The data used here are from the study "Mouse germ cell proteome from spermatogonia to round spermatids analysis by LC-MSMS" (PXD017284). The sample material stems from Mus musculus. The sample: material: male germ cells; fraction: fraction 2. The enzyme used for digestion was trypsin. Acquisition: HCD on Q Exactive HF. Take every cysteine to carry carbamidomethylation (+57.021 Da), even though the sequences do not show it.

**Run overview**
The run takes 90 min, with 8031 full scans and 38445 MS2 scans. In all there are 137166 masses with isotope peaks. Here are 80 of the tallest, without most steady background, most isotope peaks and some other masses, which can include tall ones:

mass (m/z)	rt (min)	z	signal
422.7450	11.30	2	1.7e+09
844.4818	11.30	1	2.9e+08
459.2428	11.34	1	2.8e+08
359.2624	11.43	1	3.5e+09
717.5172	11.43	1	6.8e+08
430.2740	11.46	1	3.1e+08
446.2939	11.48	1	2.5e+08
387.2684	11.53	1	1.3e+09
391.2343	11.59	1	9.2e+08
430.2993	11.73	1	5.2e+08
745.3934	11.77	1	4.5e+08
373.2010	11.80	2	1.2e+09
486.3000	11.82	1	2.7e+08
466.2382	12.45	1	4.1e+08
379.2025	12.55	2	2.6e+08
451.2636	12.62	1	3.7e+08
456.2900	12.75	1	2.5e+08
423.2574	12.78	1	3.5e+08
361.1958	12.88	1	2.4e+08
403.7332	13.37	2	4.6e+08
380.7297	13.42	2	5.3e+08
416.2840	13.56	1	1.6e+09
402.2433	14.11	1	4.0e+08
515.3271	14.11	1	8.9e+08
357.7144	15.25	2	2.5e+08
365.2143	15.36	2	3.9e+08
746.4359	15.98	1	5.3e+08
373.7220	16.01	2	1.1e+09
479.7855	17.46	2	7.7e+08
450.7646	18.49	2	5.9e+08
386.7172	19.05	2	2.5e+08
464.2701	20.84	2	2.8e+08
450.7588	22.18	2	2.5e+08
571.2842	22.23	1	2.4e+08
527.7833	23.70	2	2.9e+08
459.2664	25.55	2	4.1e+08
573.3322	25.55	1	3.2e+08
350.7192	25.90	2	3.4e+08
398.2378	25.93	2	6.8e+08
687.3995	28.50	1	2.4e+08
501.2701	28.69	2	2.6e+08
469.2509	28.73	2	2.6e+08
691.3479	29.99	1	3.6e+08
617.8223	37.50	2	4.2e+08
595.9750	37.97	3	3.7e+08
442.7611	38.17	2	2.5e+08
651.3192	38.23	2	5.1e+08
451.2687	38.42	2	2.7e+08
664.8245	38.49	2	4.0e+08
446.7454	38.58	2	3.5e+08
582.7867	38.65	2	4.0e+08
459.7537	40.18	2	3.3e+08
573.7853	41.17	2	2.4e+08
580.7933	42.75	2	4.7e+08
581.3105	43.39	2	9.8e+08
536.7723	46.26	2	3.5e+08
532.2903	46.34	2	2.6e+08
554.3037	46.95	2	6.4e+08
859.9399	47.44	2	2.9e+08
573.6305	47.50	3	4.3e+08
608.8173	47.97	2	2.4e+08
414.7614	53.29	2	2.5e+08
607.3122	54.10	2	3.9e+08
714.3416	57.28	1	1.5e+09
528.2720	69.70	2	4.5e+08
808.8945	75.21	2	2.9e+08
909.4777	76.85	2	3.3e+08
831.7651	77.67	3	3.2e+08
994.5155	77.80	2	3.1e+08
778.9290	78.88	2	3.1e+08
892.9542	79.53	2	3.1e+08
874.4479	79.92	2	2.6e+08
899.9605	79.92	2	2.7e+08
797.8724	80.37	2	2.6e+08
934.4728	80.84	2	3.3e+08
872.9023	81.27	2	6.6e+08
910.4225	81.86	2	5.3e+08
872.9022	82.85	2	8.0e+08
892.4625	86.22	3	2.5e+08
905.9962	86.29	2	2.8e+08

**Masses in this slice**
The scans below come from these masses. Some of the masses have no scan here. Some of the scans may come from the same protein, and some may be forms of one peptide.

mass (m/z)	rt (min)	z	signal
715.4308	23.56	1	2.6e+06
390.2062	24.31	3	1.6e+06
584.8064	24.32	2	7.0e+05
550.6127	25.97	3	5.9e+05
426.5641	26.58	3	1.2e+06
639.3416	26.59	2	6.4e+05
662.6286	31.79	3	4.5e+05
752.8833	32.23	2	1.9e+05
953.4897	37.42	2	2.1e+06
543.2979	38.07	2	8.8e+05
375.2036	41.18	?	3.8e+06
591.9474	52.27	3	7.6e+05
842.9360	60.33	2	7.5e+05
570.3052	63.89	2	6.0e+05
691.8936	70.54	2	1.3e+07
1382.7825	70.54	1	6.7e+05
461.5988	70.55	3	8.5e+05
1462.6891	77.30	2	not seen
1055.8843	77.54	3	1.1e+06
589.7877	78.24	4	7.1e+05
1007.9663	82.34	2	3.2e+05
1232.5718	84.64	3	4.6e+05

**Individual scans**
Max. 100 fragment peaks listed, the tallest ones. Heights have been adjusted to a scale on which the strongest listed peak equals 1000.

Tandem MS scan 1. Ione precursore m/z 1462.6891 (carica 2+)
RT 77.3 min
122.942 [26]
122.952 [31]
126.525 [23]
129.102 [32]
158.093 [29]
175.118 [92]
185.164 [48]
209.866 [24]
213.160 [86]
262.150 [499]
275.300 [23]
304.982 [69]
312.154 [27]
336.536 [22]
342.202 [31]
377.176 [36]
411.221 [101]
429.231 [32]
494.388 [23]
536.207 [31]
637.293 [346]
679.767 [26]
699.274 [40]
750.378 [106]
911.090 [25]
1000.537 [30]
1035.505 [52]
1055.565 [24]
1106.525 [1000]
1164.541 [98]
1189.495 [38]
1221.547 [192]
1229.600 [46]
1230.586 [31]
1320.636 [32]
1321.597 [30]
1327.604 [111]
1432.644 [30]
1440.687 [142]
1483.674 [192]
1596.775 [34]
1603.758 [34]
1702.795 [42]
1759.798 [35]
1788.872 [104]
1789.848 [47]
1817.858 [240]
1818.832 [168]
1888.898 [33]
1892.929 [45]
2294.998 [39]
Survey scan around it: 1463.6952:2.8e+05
Proposed sequence: VIESISPDGHEYIYVDPMQLPYDSR isolated at M+1
Chance of being right: 99%
Close rivals: none close
Source protein: Platelet-derived growth factor receptor alpha (Pdgfra, P26618)
Ion assignments: {"y1-NH3": 158.093, "y1": 175.118, "a2": 185.164, "b2": 213.160, "y2": 262.150, "int VDP": 312.154, "b3": 342.202, "y3": 377.176, "b4-H2O": 411.221, "b4": 429.231, "int PDGHE": 536.207, "y5": 637.293, "int PDGHEY": 699.274, "y6": 750.378, "b10": 1035.505, "y9": 1106.525, "b11": 1164.541, "y10": 1221.547, "y11": 1320.636, "b12": 1327.604, "b13": 1440.687, "y12": 1483.674, "y13": 1596.775, "b14": 1603.758, "a16": 1789.848, "b16": 1817.858, "y15": 1888.898, "y19": 2294.998}

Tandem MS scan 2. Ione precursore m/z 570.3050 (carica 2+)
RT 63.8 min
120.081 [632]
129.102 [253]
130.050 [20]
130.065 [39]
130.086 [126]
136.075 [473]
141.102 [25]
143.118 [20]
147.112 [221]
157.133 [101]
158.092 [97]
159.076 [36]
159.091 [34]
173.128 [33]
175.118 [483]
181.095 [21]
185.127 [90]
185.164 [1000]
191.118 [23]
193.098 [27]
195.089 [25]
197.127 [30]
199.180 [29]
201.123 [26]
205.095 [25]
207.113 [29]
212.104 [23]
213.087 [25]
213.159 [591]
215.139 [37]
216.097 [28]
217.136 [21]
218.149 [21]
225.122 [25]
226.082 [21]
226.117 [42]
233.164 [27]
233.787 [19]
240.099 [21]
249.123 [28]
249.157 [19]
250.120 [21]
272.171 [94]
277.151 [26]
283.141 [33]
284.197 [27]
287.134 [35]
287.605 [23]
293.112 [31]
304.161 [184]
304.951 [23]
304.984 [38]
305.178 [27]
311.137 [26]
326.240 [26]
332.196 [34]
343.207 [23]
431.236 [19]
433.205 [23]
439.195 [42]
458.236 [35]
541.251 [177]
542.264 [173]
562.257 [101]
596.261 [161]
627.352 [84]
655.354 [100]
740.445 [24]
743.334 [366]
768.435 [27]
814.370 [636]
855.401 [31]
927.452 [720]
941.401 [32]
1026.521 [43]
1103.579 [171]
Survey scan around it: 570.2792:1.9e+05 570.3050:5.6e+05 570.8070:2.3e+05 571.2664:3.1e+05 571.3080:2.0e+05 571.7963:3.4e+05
Proposed sequence: IVIAFYEER
Chance of being right: 99%
Close rivals: none close
Source protein: Chromobox protein homolog 5 (Cbx5, Q61686) (or a close relative)
Ion assignments: {"imm(F)": 120.081, "imm(Y)": 136.075, "int IA-CO": 157.133, "y1-NH3": 158.092, "y1": 175.118, "int IA": 185.127, "a2": 185.164, "b2": 213.159, "int FY-CO": 283.141, "int VIA": 284.197, "y2-NH3": 287.134, "int YE": 293.112, "y2": 304.161, "int FY": 311.137, "b3": 326.240, "int IAF": 332.196, "y3": 433.205, "y4": 596.261, "y5": 743.334, "y6": 814.370, "y7": 927.452, "y8": 1026.521}

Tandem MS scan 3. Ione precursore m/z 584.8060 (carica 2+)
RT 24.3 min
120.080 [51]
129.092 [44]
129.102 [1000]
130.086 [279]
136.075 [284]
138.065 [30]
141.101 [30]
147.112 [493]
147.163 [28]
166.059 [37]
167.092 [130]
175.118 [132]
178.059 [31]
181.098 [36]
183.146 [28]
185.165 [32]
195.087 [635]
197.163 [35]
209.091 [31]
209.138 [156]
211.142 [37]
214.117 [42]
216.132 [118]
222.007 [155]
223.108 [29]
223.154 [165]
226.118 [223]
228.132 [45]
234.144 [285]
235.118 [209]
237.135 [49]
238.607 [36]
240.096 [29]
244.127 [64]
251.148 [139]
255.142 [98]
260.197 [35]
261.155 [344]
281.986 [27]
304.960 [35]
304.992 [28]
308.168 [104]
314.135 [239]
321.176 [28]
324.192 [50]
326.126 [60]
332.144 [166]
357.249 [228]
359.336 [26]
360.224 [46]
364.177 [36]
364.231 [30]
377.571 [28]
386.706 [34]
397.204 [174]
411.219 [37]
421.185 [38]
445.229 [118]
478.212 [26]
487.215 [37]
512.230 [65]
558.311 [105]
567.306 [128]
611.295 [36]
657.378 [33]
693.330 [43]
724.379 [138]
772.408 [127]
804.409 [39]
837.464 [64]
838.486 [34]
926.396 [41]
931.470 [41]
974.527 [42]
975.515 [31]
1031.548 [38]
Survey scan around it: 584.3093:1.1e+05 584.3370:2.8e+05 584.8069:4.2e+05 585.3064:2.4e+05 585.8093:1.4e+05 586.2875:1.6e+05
Proposed sequence: HGHILVDYSK
Chance of being right: 99%
Close rivals: none close
Source protein: Glucose-6-phosphate isomerase (Gpi, P06745)
Ion assignments: {"y1-H2O": 129.102, "y1-NH3": 130.086, "imm(Y)": 136.075, "y1": 147.112, "a2": 167.092, "b2": 195.087, "y2-H2O": 216.132, "int HI-CO": 223.154, "y2": 234.144, "int HI": 251.148, "int GHI": 308.168, "b3-H2O": 314.135, "b3": 332.144, "int HIL": 364.231, "b7++": 386.706, "y3": 397.204, "b4": 445.229, "y4": 512.230, "b5": 558.311, "y5": 611.295, "b6": 657.378, "y6": 724.379, "b7": 772.408, "y7": 837.464, "y8": 974.527, "y9": 1031.548}

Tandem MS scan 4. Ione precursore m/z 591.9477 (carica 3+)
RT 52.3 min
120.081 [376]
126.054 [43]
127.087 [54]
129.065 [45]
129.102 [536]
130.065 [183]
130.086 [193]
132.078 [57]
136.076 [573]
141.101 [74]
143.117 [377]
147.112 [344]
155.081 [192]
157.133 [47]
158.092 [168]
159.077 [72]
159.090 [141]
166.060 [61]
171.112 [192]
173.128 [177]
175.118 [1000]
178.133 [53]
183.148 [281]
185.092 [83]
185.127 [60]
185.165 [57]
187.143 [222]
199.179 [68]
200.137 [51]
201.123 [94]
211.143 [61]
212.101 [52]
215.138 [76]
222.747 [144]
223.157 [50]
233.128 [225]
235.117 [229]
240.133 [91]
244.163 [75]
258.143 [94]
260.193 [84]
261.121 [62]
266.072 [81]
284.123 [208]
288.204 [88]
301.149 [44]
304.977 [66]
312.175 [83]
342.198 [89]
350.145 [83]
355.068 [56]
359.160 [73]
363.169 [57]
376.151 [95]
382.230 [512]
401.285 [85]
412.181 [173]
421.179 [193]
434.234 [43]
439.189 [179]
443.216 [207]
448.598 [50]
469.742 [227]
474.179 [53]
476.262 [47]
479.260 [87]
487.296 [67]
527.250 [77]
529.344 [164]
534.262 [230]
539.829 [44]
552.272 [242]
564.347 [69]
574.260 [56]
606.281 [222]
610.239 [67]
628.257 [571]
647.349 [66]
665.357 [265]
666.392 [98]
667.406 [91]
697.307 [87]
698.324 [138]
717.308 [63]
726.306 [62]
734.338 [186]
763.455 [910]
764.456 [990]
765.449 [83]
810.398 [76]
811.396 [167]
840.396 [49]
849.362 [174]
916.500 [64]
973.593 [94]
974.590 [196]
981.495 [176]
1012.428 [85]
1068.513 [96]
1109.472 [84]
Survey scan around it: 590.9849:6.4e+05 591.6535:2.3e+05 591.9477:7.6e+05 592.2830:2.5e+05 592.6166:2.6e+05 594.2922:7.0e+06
Proposed sequence: ETHALLPYDQYMHR
Chance of being right: 99%
Close rivals: none close
Source protein: Glucose-6-phosphate isomerase (Gpi, P06745)
Ion assignments: {"imm(Y)": 136.076, "y1-NH3": 158.092, "y1": 175.118, "y2": 312.175, "b3-H2O": 350.145, "y5-NH3++": 359.160, "int PYD": 376.151, "b4-H2O": 421.179, "b4": 439.189, "y3": 443.216, "b5-H2O": 534.262, "b5": 552.272, "y4": 606.281, "b6-H2O": 647.349, "b6": 665.357, "y5-NH3": 717.308, "y5": 734.338, "y6": 849.362, "y7": 1012.428, "y8": 1109.472}

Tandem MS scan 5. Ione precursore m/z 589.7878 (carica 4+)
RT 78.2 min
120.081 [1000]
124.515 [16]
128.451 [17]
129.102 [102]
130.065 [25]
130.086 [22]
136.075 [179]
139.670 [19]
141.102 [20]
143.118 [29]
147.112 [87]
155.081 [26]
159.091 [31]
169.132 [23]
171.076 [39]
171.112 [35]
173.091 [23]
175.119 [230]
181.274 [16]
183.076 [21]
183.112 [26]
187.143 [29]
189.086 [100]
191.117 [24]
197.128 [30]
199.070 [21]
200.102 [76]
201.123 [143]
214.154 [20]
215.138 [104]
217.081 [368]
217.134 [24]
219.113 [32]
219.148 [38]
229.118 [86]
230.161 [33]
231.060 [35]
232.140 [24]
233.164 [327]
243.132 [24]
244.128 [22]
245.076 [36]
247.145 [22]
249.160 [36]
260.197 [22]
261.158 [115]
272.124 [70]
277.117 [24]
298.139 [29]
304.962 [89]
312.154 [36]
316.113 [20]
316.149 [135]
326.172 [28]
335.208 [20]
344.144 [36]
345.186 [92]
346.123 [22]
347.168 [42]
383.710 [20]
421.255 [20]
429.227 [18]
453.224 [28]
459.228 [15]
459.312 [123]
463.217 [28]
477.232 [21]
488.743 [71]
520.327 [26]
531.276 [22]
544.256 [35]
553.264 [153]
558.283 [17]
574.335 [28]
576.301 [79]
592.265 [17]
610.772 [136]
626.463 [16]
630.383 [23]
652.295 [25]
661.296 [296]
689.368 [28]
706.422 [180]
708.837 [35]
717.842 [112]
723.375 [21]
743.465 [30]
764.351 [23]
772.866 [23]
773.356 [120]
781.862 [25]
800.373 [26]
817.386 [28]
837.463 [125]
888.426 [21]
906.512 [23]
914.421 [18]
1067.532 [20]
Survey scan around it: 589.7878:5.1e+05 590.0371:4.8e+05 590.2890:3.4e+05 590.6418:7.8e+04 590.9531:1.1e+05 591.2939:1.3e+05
Proposed sequence: FLSEVFAQLTDEATDDDKRR
Chance of being right: 99%
Close rivals: none close
Source protein: Serine/threonine-protein phosphatase 4 regulatory subunit 3B (Ppp4r3b, Q922R5)
Ion assignments: {"imm(F)": 120.081, "int AT-H2O": 155.081, "int AT": 173.091, "y1": 175.119, "int LS-H2O": 183.112, "int LT-CO": 187.143, "int SE-CO": 189.086, "int FA-CO": 191.117, "int LT-H2O": 197.128, "int SE-H2O": 199.070, "int AQ": 200.102, "int LS": 201.123, "int LT": 215.138, "int SE": 217.081, "int FA": 219.113, "int VF-CO": 219.148, "int EV": 229.118, "y3++": 230.161, "int DD": 231.060, "a2": 233.164, "int DK": 244.128, "int DE": 245.076, "int VF": 247.145, "b2": 261.158, "int SEV-H2O": 298.139, "int DEA": 316.113, "int SEV": 316.149, "y5++": 345.186, "int TDE": 346.123, "int FAQ": 347.168, "y7++": 453.224, "b4-H2O": 459.228, "y3": 459.312, "int SEVF": 463.217, "b4": 477.232, "y8++": 488.743, "y9-H2O++": 544.256, "y9++": 553.264, "b5-H2O": 558.283, "y4": 574.335, "b5": 576.301, "y10++": 610.772, "y11-H2O++": 652.295, "y11++": 661.296, "y5": 689.368, "y12-H2O++": 708.837, "y12++": 717.842, "b6": 723.375, "y13-H2O++": 772.866, "y13-NH3++": 773.356, "y13++": 781.862, "y14++": 817.386, "y7-NH3": 888.426}

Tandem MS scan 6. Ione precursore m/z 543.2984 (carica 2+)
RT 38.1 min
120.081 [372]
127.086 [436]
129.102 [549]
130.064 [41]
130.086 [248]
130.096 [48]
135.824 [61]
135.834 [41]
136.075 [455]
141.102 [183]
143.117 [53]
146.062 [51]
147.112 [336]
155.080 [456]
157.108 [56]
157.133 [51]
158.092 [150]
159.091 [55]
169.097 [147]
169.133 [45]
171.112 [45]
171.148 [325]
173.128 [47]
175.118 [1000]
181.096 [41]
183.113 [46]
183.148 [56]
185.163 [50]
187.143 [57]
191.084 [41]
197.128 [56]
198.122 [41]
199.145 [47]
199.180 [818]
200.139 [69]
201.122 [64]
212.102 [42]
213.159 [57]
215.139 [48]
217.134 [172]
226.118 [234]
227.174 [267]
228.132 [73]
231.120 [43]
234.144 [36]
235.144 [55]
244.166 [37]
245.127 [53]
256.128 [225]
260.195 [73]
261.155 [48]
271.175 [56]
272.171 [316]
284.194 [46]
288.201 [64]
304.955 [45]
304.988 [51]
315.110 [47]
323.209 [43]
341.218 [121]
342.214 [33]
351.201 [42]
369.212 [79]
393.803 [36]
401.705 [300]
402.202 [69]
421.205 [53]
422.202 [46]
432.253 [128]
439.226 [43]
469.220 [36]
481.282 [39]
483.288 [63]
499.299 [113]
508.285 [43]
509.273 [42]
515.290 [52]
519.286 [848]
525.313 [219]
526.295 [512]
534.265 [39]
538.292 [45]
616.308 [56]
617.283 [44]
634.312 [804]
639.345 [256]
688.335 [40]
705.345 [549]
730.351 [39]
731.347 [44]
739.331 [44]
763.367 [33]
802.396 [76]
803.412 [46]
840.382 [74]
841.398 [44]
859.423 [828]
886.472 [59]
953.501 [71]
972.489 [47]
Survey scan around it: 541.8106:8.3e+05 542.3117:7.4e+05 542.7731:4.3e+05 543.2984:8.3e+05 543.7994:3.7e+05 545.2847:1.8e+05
Proposed sequence: LLGPAN(deam)SGLSR
Chance of being right: 98%
Close rivals: none close
Source protein: Nucleoside diphosphate kinase homolog 7 (Nme7, Q9QXL8)
Ion assignments: {"int GP-CO": 127.086, "int PA-CO": 141.102, "int LG-CO": 143.117, "int GP": 155.080, "y1-H2O": 157.108, "y1-NH3": 158.092, "int PA": 169.097, "int LG": 171.112, "int LS-CO": 173.128, "y1": 175.118, "int LS-H2O": 183.113, "a2": 199.180, "int LS": 201.122, "int GPA": 226.118, "b2": 227.174, "y2-NH3": 245.127, "b3": 284.194, "y8++": 401.705, "y9-H2O++": 421.205, "y4": 432.253, "y5": 519.286, "y6-H2O": 616.308, "y6-NH3": 617.283, "y6": 634.312, "y7": 705.345, "y8": 802.396, "y9": 859.423}

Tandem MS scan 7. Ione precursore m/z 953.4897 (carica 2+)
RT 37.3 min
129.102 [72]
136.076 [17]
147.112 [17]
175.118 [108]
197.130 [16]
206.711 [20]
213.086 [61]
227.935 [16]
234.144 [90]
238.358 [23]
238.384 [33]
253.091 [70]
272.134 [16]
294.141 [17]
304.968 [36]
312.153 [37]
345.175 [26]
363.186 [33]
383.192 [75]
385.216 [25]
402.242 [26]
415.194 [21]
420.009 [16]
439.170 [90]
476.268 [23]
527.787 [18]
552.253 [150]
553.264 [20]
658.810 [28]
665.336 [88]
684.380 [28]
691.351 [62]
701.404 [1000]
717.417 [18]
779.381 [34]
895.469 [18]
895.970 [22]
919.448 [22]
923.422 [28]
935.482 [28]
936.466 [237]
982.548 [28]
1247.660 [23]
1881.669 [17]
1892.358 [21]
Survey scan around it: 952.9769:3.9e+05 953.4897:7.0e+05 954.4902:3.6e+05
Proposed sequence: DPVAFQHQHQQLLESK isolated at M+1
Chance of being right: 90%
Close rivals: none close
Source protein: Large subunit GTPase 1 homolog (Lsg1, Q3UM18)
Ion assignments: {"y1-H2O": 129.102, "y1": 147.112, "b2": 213.086, "y2": 234.144, "b3-H2O": 294.141, "b3": 312.153, "y3-H2O": 345.175, "y3": 363.186, "b4": 383.192, "y4": 476.268, "b11++": 658.810, "y6": 717.417, "y15++": 895.469, "y15++ iso1": 895.970, "b8": 923.422, "y10": 1247.660}

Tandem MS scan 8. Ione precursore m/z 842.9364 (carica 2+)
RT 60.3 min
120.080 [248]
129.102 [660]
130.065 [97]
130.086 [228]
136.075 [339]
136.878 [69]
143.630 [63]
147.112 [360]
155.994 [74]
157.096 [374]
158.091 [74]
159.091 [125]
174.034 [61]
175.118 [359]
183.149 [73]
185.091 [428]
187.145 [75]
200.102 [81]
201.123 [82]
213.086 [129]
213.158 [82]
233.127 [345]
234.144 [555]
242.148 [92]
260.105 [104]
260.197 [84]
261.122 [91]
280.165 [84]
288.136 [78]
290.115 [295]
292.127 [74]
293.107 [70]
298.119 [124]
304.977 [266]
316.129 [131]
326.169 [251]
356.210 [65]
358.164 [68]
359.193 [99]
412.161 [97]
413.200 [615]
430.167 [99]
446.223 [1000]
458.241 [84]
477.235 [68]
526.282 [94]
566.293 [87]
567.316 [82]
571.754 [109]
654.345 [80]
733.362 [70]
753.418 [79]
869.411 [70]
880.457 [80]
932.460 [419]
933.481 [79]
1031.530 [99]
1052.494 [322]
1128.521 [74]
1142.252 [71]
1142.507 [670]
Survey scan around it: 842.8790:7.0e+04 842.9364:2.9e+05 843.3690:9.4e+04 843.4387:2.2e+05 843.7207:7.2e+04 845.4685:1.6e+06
Proposed sequence: SPLDLQVAQSSLPDSK
Chance of being right: 99%
Close rivals: none close
Source protein: Centrosome-associated protein ALMS1 (Alms1, Q8K4E0)
Ion assignments: {"y1-H2O": 129.102, "y1-NH3": 130.086, "y1": 147.112, "a2": 157.096, "b2": 185.091, "y2": 234.144, "b3-H2O": 280.165, "int PLD": 326.169, "b4": 413.200, "y4": 446.223, "b5": 526.282, "b6": 654.345, "y7": 733.362, "b7": 753.418, "y9": 932.460, "y10": 1031.530}

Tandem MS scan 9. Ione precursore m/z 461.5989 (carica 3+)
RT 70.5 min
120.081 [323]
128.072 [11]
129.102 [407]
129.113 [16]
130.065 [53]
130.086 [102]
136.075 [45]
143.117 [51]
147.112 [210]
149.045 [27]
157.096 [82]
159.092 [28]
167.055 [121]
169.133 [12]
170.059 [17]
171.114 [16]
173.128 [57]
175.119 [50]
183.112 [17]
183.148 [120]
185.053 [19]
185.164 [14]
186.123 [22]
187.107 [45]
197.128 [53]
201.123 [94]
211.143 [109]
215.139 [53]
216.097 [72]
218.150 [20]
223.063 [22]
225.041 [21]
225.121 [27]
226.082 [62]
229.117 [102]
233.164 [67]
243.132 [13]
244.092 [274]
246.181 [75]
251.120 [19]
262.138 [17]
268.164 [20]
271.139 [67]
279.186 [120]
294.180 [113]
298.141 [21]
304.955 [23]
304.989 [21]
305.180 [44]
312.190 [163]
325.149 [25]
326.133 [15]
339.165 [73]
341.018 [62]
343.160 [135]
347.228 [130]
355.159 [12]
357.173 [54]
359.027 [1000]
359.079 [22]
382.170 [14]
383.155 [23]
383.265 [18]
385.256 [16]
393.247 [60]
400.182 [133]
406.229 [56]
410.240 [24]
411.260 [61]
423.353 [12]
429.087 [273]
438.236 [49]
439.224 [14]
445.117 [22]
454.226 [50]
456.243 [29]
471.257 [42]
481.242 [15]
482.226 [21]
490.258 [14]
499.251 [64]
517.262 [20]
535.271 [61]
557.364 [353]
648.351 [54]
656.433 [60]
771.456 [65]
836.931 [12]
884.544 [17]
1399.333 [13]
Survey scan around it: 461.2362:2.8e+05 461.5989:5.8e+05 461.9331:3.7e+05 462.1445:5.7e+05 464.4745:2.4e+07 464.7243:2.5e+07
Proposed sequence: GVNEVLDVPLTVK
Chance of being right: 99%
Close rivals: none close
Source protein: a variant or close relative of tRNA-dihydrouridine(47) synthase [NAD(P)(+)]-like (Dus3l, Q91XI1)
Ion assignments: {"a2": 129.102, "y1-NH3": 130.086, "y1": 147.112, "b2": 157.096, "y2": 246.181, "b3": 271.139, "y5++": 279.186, "int PLT-H2O": 294.180, "int PLT": 312.190, "int VNE-H2O": 325.149, "int VNE": 343.160, "y3": 347.228, "b4-H2O": 382.170, "b4-NH3": 383.155, "b4": 400.182, "int VPLT": 411.260, "int NEVL": 456.243, "a5": 471.257, "b5-H2O": 481.242, "b5-NH3": 482.226, "b5": 499.251, "y5": 557.364, "y6": 656.433, "y7": 771.456, "y8": 884.544}

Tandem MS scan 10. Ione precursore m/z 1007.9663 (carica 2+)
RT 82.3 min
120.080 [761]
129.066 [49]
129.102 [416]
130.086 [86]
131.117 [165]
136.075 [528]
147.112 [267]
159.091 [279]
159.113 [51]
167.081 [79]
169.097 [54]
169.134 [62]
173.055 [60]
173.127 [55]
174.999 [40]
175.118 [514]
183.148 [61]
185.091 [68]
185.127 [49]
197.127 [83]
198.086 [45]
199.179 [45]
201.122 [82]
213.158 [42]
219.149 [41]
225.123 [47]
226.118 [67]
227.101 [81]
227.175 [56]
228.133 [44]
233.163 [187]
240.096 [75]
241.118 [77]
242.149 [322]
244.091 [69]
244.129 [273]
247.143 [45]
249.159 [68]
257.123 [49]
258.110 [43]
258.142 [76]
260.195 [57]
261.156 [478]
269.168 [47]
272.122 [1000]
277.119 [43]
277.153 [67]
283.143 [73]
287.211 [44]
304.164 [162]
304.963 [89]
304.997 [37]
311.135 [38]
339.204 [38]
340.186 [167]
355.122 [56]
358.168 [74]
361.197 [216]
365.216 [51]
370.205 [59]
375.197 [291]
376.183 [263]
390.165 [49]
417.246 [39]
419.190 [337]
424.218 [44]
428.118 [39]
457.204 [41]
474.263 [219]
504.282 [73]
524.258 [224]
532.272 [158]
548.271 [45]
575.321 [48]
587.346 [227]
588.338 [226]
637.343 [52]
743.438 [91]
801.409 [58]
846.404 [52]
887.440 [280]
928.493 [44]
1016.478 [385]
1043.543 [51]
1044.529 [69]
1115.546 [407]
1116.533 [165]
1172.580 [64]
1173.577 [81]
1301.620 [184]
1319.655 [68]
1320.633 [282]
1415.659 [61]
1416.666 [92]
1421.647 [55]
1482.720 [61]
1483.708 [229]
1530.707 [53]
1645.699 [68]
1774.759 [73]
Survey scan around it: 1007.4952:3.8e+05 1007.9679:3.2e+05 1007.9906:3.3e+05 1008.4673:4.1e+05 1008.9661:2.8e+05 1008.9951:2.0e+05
Proposed sequence: LQQDDNWVESYLYWR
Chance of being right: 99%
Close rivals: none close
Source protein: Motile sperm domain-containing protein 2 (Mospd2, Q9CWP6)
Ion assignments: {"imm(Y)": 136.075, "imm(W)": 159.091, "y1": 175.118, "b2-NH3": 225.123, "b2": 242.149, "y2": 361.197, "b3": 370.205, "y3": 524.258, "y4": 637.343, "y6": 887.440, "y7": 1016.478, "y8": 1115.546, "y9": 1301.620, "y10": 1415.659, "y10 iso1": 1416.666, "y11": 1530.707}

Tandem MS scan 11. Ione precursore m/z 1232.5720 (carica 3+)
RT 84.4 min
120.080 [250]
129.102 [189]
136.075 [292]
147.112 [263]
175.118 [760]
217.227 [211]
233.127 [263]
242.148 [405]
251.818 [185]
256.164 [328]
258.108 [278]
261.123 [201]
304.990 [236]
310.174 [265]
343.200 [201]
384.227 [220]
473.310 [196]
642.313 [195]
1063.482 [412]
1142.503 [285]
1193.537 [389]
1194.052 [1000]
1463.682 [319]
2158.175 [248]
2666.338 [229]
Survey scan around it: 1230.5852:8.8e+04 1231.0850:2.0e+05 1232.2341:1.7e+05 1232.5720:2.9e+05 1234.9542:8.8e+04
Proposed sequence: AALQEEADYFGIPYPYSLSDHLANEMETYSLR isolated at M+2
Chance of being right: 90%
Close rivals: none close
Source protein: Potassium channel tetramerisation domain containing 18 (Kctd18, E0CZ26)
Ion assignments: {"imm(F)": 120.080, "imm(Y)": 136.075, "y1": 175.118, "int PY-CO": 233.127, "int LQ": 242.148, "b3": 256.164, "int QE": 258.108, "int PY": 261.123, "b4": 384.227, "b6": 642.313, "y18++": 1063.482, "y9": 1142.503, "y20++": 1193.537, "y12": 1463.682}

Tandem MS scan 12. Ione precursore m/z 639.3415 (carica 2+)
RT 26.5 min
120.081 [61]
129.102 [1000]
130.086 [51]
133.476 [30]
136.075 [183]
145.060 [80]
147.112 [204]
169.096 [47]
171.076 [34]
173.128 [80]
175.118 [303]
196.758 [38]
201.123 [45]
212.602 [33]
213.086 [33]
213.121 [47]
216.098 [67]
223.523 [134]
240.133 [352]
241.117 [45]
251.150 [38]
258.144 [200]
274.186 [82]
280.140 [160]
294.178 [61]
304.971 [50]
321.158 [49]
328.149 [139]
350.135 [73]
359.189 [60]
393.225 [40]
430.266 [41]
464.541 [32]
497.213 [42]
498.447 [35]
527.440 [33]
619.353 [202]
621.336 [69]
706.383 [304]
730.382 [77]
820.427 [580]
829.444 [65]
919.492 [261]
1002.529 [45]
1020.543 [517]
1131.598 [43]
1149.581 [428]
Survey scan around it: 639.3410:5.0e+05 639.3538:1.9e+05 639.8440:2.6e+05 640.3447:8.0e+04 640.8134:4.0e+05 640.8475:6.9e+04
Proposed sequence: KETVNSPAIYR
Chance of being right: 99%
Close rivals: none close
Source protein: Probable U3 small nucleolar RNA-associated protein 11 (Utp11, Q9CZJ1)
Ion assignments: {"imm(Y)": 136.075, "int PA": 169.096, "int TV-CO": 173.128, "y1": 175.118, "int TV": 201.123, "b2-H2O": 240.133, "b2-NH3": 241.117, "b2": 258.144, "y2-NH3": 321.158, "b3": 359.189, "y5": 619.353, "y6": 706.383, "y7": 820.427, "y8": 919.492, "y9-H2O": 1002.529, "y9": 1020.543, "y10": 1149.581}

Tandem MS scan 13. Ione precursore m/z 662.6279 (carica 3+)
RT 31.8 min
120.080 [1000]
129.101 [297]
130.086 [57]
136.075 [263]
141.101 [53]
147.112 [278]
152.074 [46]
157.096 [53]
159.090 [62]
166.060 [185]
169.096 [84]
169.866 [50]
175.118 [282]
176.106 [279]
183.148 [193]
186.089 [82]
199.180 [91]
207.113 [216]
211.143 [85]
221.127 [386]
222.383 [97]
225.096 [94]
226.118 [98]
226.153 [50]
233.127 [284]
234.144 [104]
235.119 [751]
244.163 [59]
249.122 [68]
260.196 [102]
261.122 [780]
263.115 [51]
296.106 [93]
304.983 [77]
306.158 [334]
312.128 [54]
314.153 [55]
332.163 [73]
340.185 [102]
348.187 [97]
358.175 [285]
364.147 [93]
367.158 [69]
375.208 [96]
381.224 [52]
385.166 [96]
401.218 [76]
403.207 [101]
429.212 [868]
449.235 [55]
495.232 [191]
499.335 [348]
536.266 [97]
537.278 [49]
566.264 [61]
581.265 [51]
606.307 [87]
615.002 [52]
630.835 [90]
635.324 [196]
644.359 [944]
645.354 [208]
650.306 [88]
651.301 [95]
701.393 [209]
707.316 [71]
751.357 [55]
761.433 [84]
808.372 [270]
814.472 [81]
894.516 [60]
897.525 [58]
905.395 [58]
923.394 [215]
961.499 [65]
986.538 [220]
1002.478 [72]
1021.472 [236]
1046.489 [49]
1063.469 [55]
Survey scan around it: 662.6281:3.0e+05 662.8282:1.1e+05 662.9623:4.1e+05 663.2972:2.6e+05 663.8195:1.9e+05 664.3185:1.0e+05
Proposed sequence: FTFSHSPSATN(deam)GTNSTNSK
Chance of being right: 90%
Close rivals: none close
Source protein: Serine/threonine-protein phosphatase 4 regulatory subunit 3B (Ppp4r3b, Q922R5)
Ion assignments: {"imm(F)": 120.080, "y1-H2O": 129.101, "y1-NH3": 130.086, "y1": 147.112, "a2": 221.127, "y2": 234.144, "b2": 249.122, "int SHS": 312.128, "y3": 348.187, "y4": 449.235, "y5": 536.266, "y6": 650.306, "b6": 707.316, "y7": 751.357, "y8": 808.372, "y9-H2O": 905.395, "y9": 923.394, "b10": 1063.469}

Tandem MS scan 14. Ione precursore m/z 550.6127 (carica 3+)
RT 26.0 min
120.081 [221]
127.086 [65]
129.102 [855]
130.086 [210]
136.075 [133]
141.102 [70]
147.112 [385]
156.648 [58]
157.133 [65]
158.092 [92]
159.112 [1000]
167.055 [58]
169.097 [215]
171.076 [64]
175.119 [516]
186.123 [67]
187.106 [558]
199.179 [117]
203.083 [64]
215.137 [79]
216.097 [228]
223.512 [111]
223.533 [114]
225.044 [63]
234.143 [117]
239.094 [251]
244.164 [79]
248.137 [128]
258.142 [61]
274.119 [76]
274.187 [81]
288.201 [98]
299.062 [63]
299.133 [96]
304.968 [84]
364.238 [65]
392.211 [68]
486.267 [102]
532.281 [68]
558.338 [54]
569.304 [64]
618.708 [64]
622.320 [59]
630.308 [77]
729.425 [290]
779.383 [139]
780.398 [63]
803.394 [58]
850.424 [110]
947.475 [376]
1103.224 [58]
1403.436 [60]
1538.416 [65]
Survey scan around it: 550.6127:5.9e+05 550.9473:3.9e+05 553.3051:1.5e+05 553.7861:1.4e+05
Proposed sequence: SVVSQTTPASSNVASSK
Chance of being right: 90%
Close rivals: none close
Source protein: Serine/threonine-protein phosphatase 4 regulatory subunit 3B (Ppp4r3b, Q922R5)
Ion assignments: {"y1-H2O": 129.102, "y1-NH3": 130.086, "y1": 147.112, "a2": 159.112, "b2-H2O": 169.097, "b2": 187.106, "y2": 234.143, "int VAS": 258.142, "y4": 392.211, "y13-H2O++": 630.308, "y8": 779.383, "y9": 850.424, "y10": 947.475}

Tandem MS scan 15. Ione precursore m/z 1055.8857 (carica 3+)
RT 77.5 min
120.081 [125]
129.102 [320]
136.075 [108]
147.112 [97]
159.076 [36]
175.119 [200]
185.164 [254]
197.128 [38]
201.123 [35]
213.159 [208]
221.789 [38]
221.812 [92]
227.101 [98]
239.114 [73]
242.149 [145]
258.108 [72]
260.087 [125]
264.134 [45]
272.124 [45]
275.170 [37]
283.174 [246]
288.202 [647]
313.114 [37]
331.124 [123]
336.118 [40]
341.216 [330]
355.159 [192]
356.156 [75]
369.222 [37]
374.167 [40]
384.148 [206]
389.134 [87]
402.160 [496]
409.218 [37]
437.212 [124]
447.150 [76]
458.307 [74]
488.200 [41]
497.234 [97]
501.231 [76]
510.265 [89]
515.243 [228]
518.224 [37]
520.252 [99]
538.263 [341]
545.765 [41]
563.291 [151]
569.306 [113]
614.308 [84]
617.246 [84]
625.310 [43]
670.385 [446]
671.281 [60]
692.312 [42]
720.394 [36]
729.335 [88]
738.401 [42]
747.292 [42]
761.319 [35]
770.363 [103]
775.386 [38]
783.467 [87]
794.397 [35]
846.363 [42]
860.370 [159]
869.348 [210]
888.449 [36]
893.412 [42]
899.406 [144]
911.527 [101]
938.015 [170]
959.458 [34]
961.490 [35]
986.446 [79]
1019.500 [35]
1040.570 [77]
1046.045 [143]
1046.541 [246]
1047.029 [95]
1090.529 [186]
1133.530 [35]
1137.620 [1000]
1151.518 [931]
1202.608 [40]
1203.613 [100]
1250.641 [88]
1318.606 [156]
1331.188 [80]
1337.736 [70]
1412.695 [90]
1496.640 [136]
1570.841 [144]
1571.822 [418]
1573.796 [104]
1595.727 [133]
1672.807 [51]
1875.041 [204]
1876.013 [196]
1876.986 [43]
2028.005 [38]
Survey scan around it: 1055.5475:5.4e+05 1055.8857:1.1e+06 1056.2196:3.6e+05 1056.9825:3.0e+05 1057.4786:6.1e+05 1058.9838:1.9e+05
Proposed sequence: unidentified

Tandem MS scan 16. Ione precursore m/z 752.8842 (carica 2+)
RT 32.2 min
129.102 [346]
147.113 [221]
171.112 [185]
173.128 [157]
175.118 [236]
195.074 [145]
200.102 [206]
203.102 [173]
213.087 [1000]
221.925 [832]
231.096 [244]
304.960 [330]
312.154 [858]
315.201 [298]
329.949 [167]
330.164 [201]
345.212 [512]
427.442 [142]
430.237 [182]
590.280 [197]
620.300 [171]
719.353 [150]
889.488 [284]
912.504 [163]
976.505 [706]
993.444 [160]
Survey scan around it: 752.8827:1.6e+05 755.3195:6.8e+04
Proposed sequence: ETVAQSGLVM(ox)QPTK
Chance of being right: 99%
Close rivals: none close
Source protein: Protein TANC1 (Tanc1, Q0VGY8)
Ion assignments: {"y1-H2O": 129.102, "y1": 147.113, "int VA": 171.112, "int AQ": 200.102, "a2": 203.102, "b2-H2O": 213.087, "b2": 231.096, "b3-H2O": 312.154, "b3": 330.164, "y3": 345.212, "y5": 620.300, "y8": 889.488, "y9": 976.505}

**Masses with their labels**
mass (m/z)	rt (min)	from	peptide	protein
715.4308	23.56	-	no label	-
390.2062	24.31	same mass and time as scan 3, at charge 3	HGHILVDYSK	Gpi
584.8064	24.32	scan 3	HGHILVDYSK	Gpi
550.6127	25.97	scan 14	SVVSQTTPASSNVASSK	Ppp4r3b
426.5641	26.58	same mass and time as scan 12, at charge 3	KETVNSPAIYR	Utp11
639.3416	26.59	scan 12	KETVNSPAIYR	Utp11
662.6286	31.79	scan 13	FTFSHSPSATN(deam)GTNSTNSK	Ppp4r3b
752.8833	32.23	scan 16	ETVAQSGLVM(ox)QPTK	Tanc1
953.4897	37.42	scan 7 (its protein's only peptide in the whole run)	DPVAFQHQHQQLLESK isolated at M+1	Lsg1 (rests on one peptide)
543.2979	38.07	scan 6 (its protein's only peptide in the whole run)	LLGPAN(deam)SGLSR	Nme7 (rests on one peptide)
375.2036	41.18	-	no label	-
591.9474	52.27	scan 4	ETHALLPYDQYMHR	Gpi
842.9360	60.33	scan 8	SPLDLQVAQSSLPDSK	Alms1
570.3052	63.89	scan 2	IVIAFYEER	Cbx5 (or a close relative)
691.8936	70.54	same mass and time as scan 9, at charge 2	GVNEVLDVPLTVK	a variant or close relative of Dus3l
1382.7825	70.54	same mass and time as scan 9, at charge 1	GVNEVLDVPLTVK	a variant or close relative of Dus3l
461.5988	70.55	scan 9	GVNEVLDVPLTVK	a variant or close relative of Dus3l
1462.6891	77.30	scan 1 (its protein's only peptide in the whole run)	VIESISPDGHEYIYVDPMQLPYDSR isolated at M+1	Pdgfra (rests on one peptide)
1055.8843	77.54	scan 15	no label	-
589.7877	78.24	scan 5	FLSEVFAQLTDEATDDDKRR	Ppp4r3b
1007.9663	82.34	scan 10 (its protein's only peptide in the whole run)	LQQDDNWVESYLYWR	Mospd2 (rests on one peptide)
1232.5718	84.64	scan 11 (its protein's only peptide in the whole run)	AALQEEADYFGIPYPYSLSDHLANEMETYSLR isolated at M+2	Kctd18 (rests on one peptide)

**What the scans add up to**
- Scans 3 and 4: 2 peptides of Glucose-6-phosphate isomerase (Gpi, P06745). These scans cover residues 48-57 and 334-347 of its 558 residues.
- Scans 5, 13 and 14: 3 peptides of Serine/threonine-protein phosphatase 4 regulatory subunit 3B (Ppp4r3b, Q922R5). These scans cover residues 312-331 and 742-777 of its 820 residues.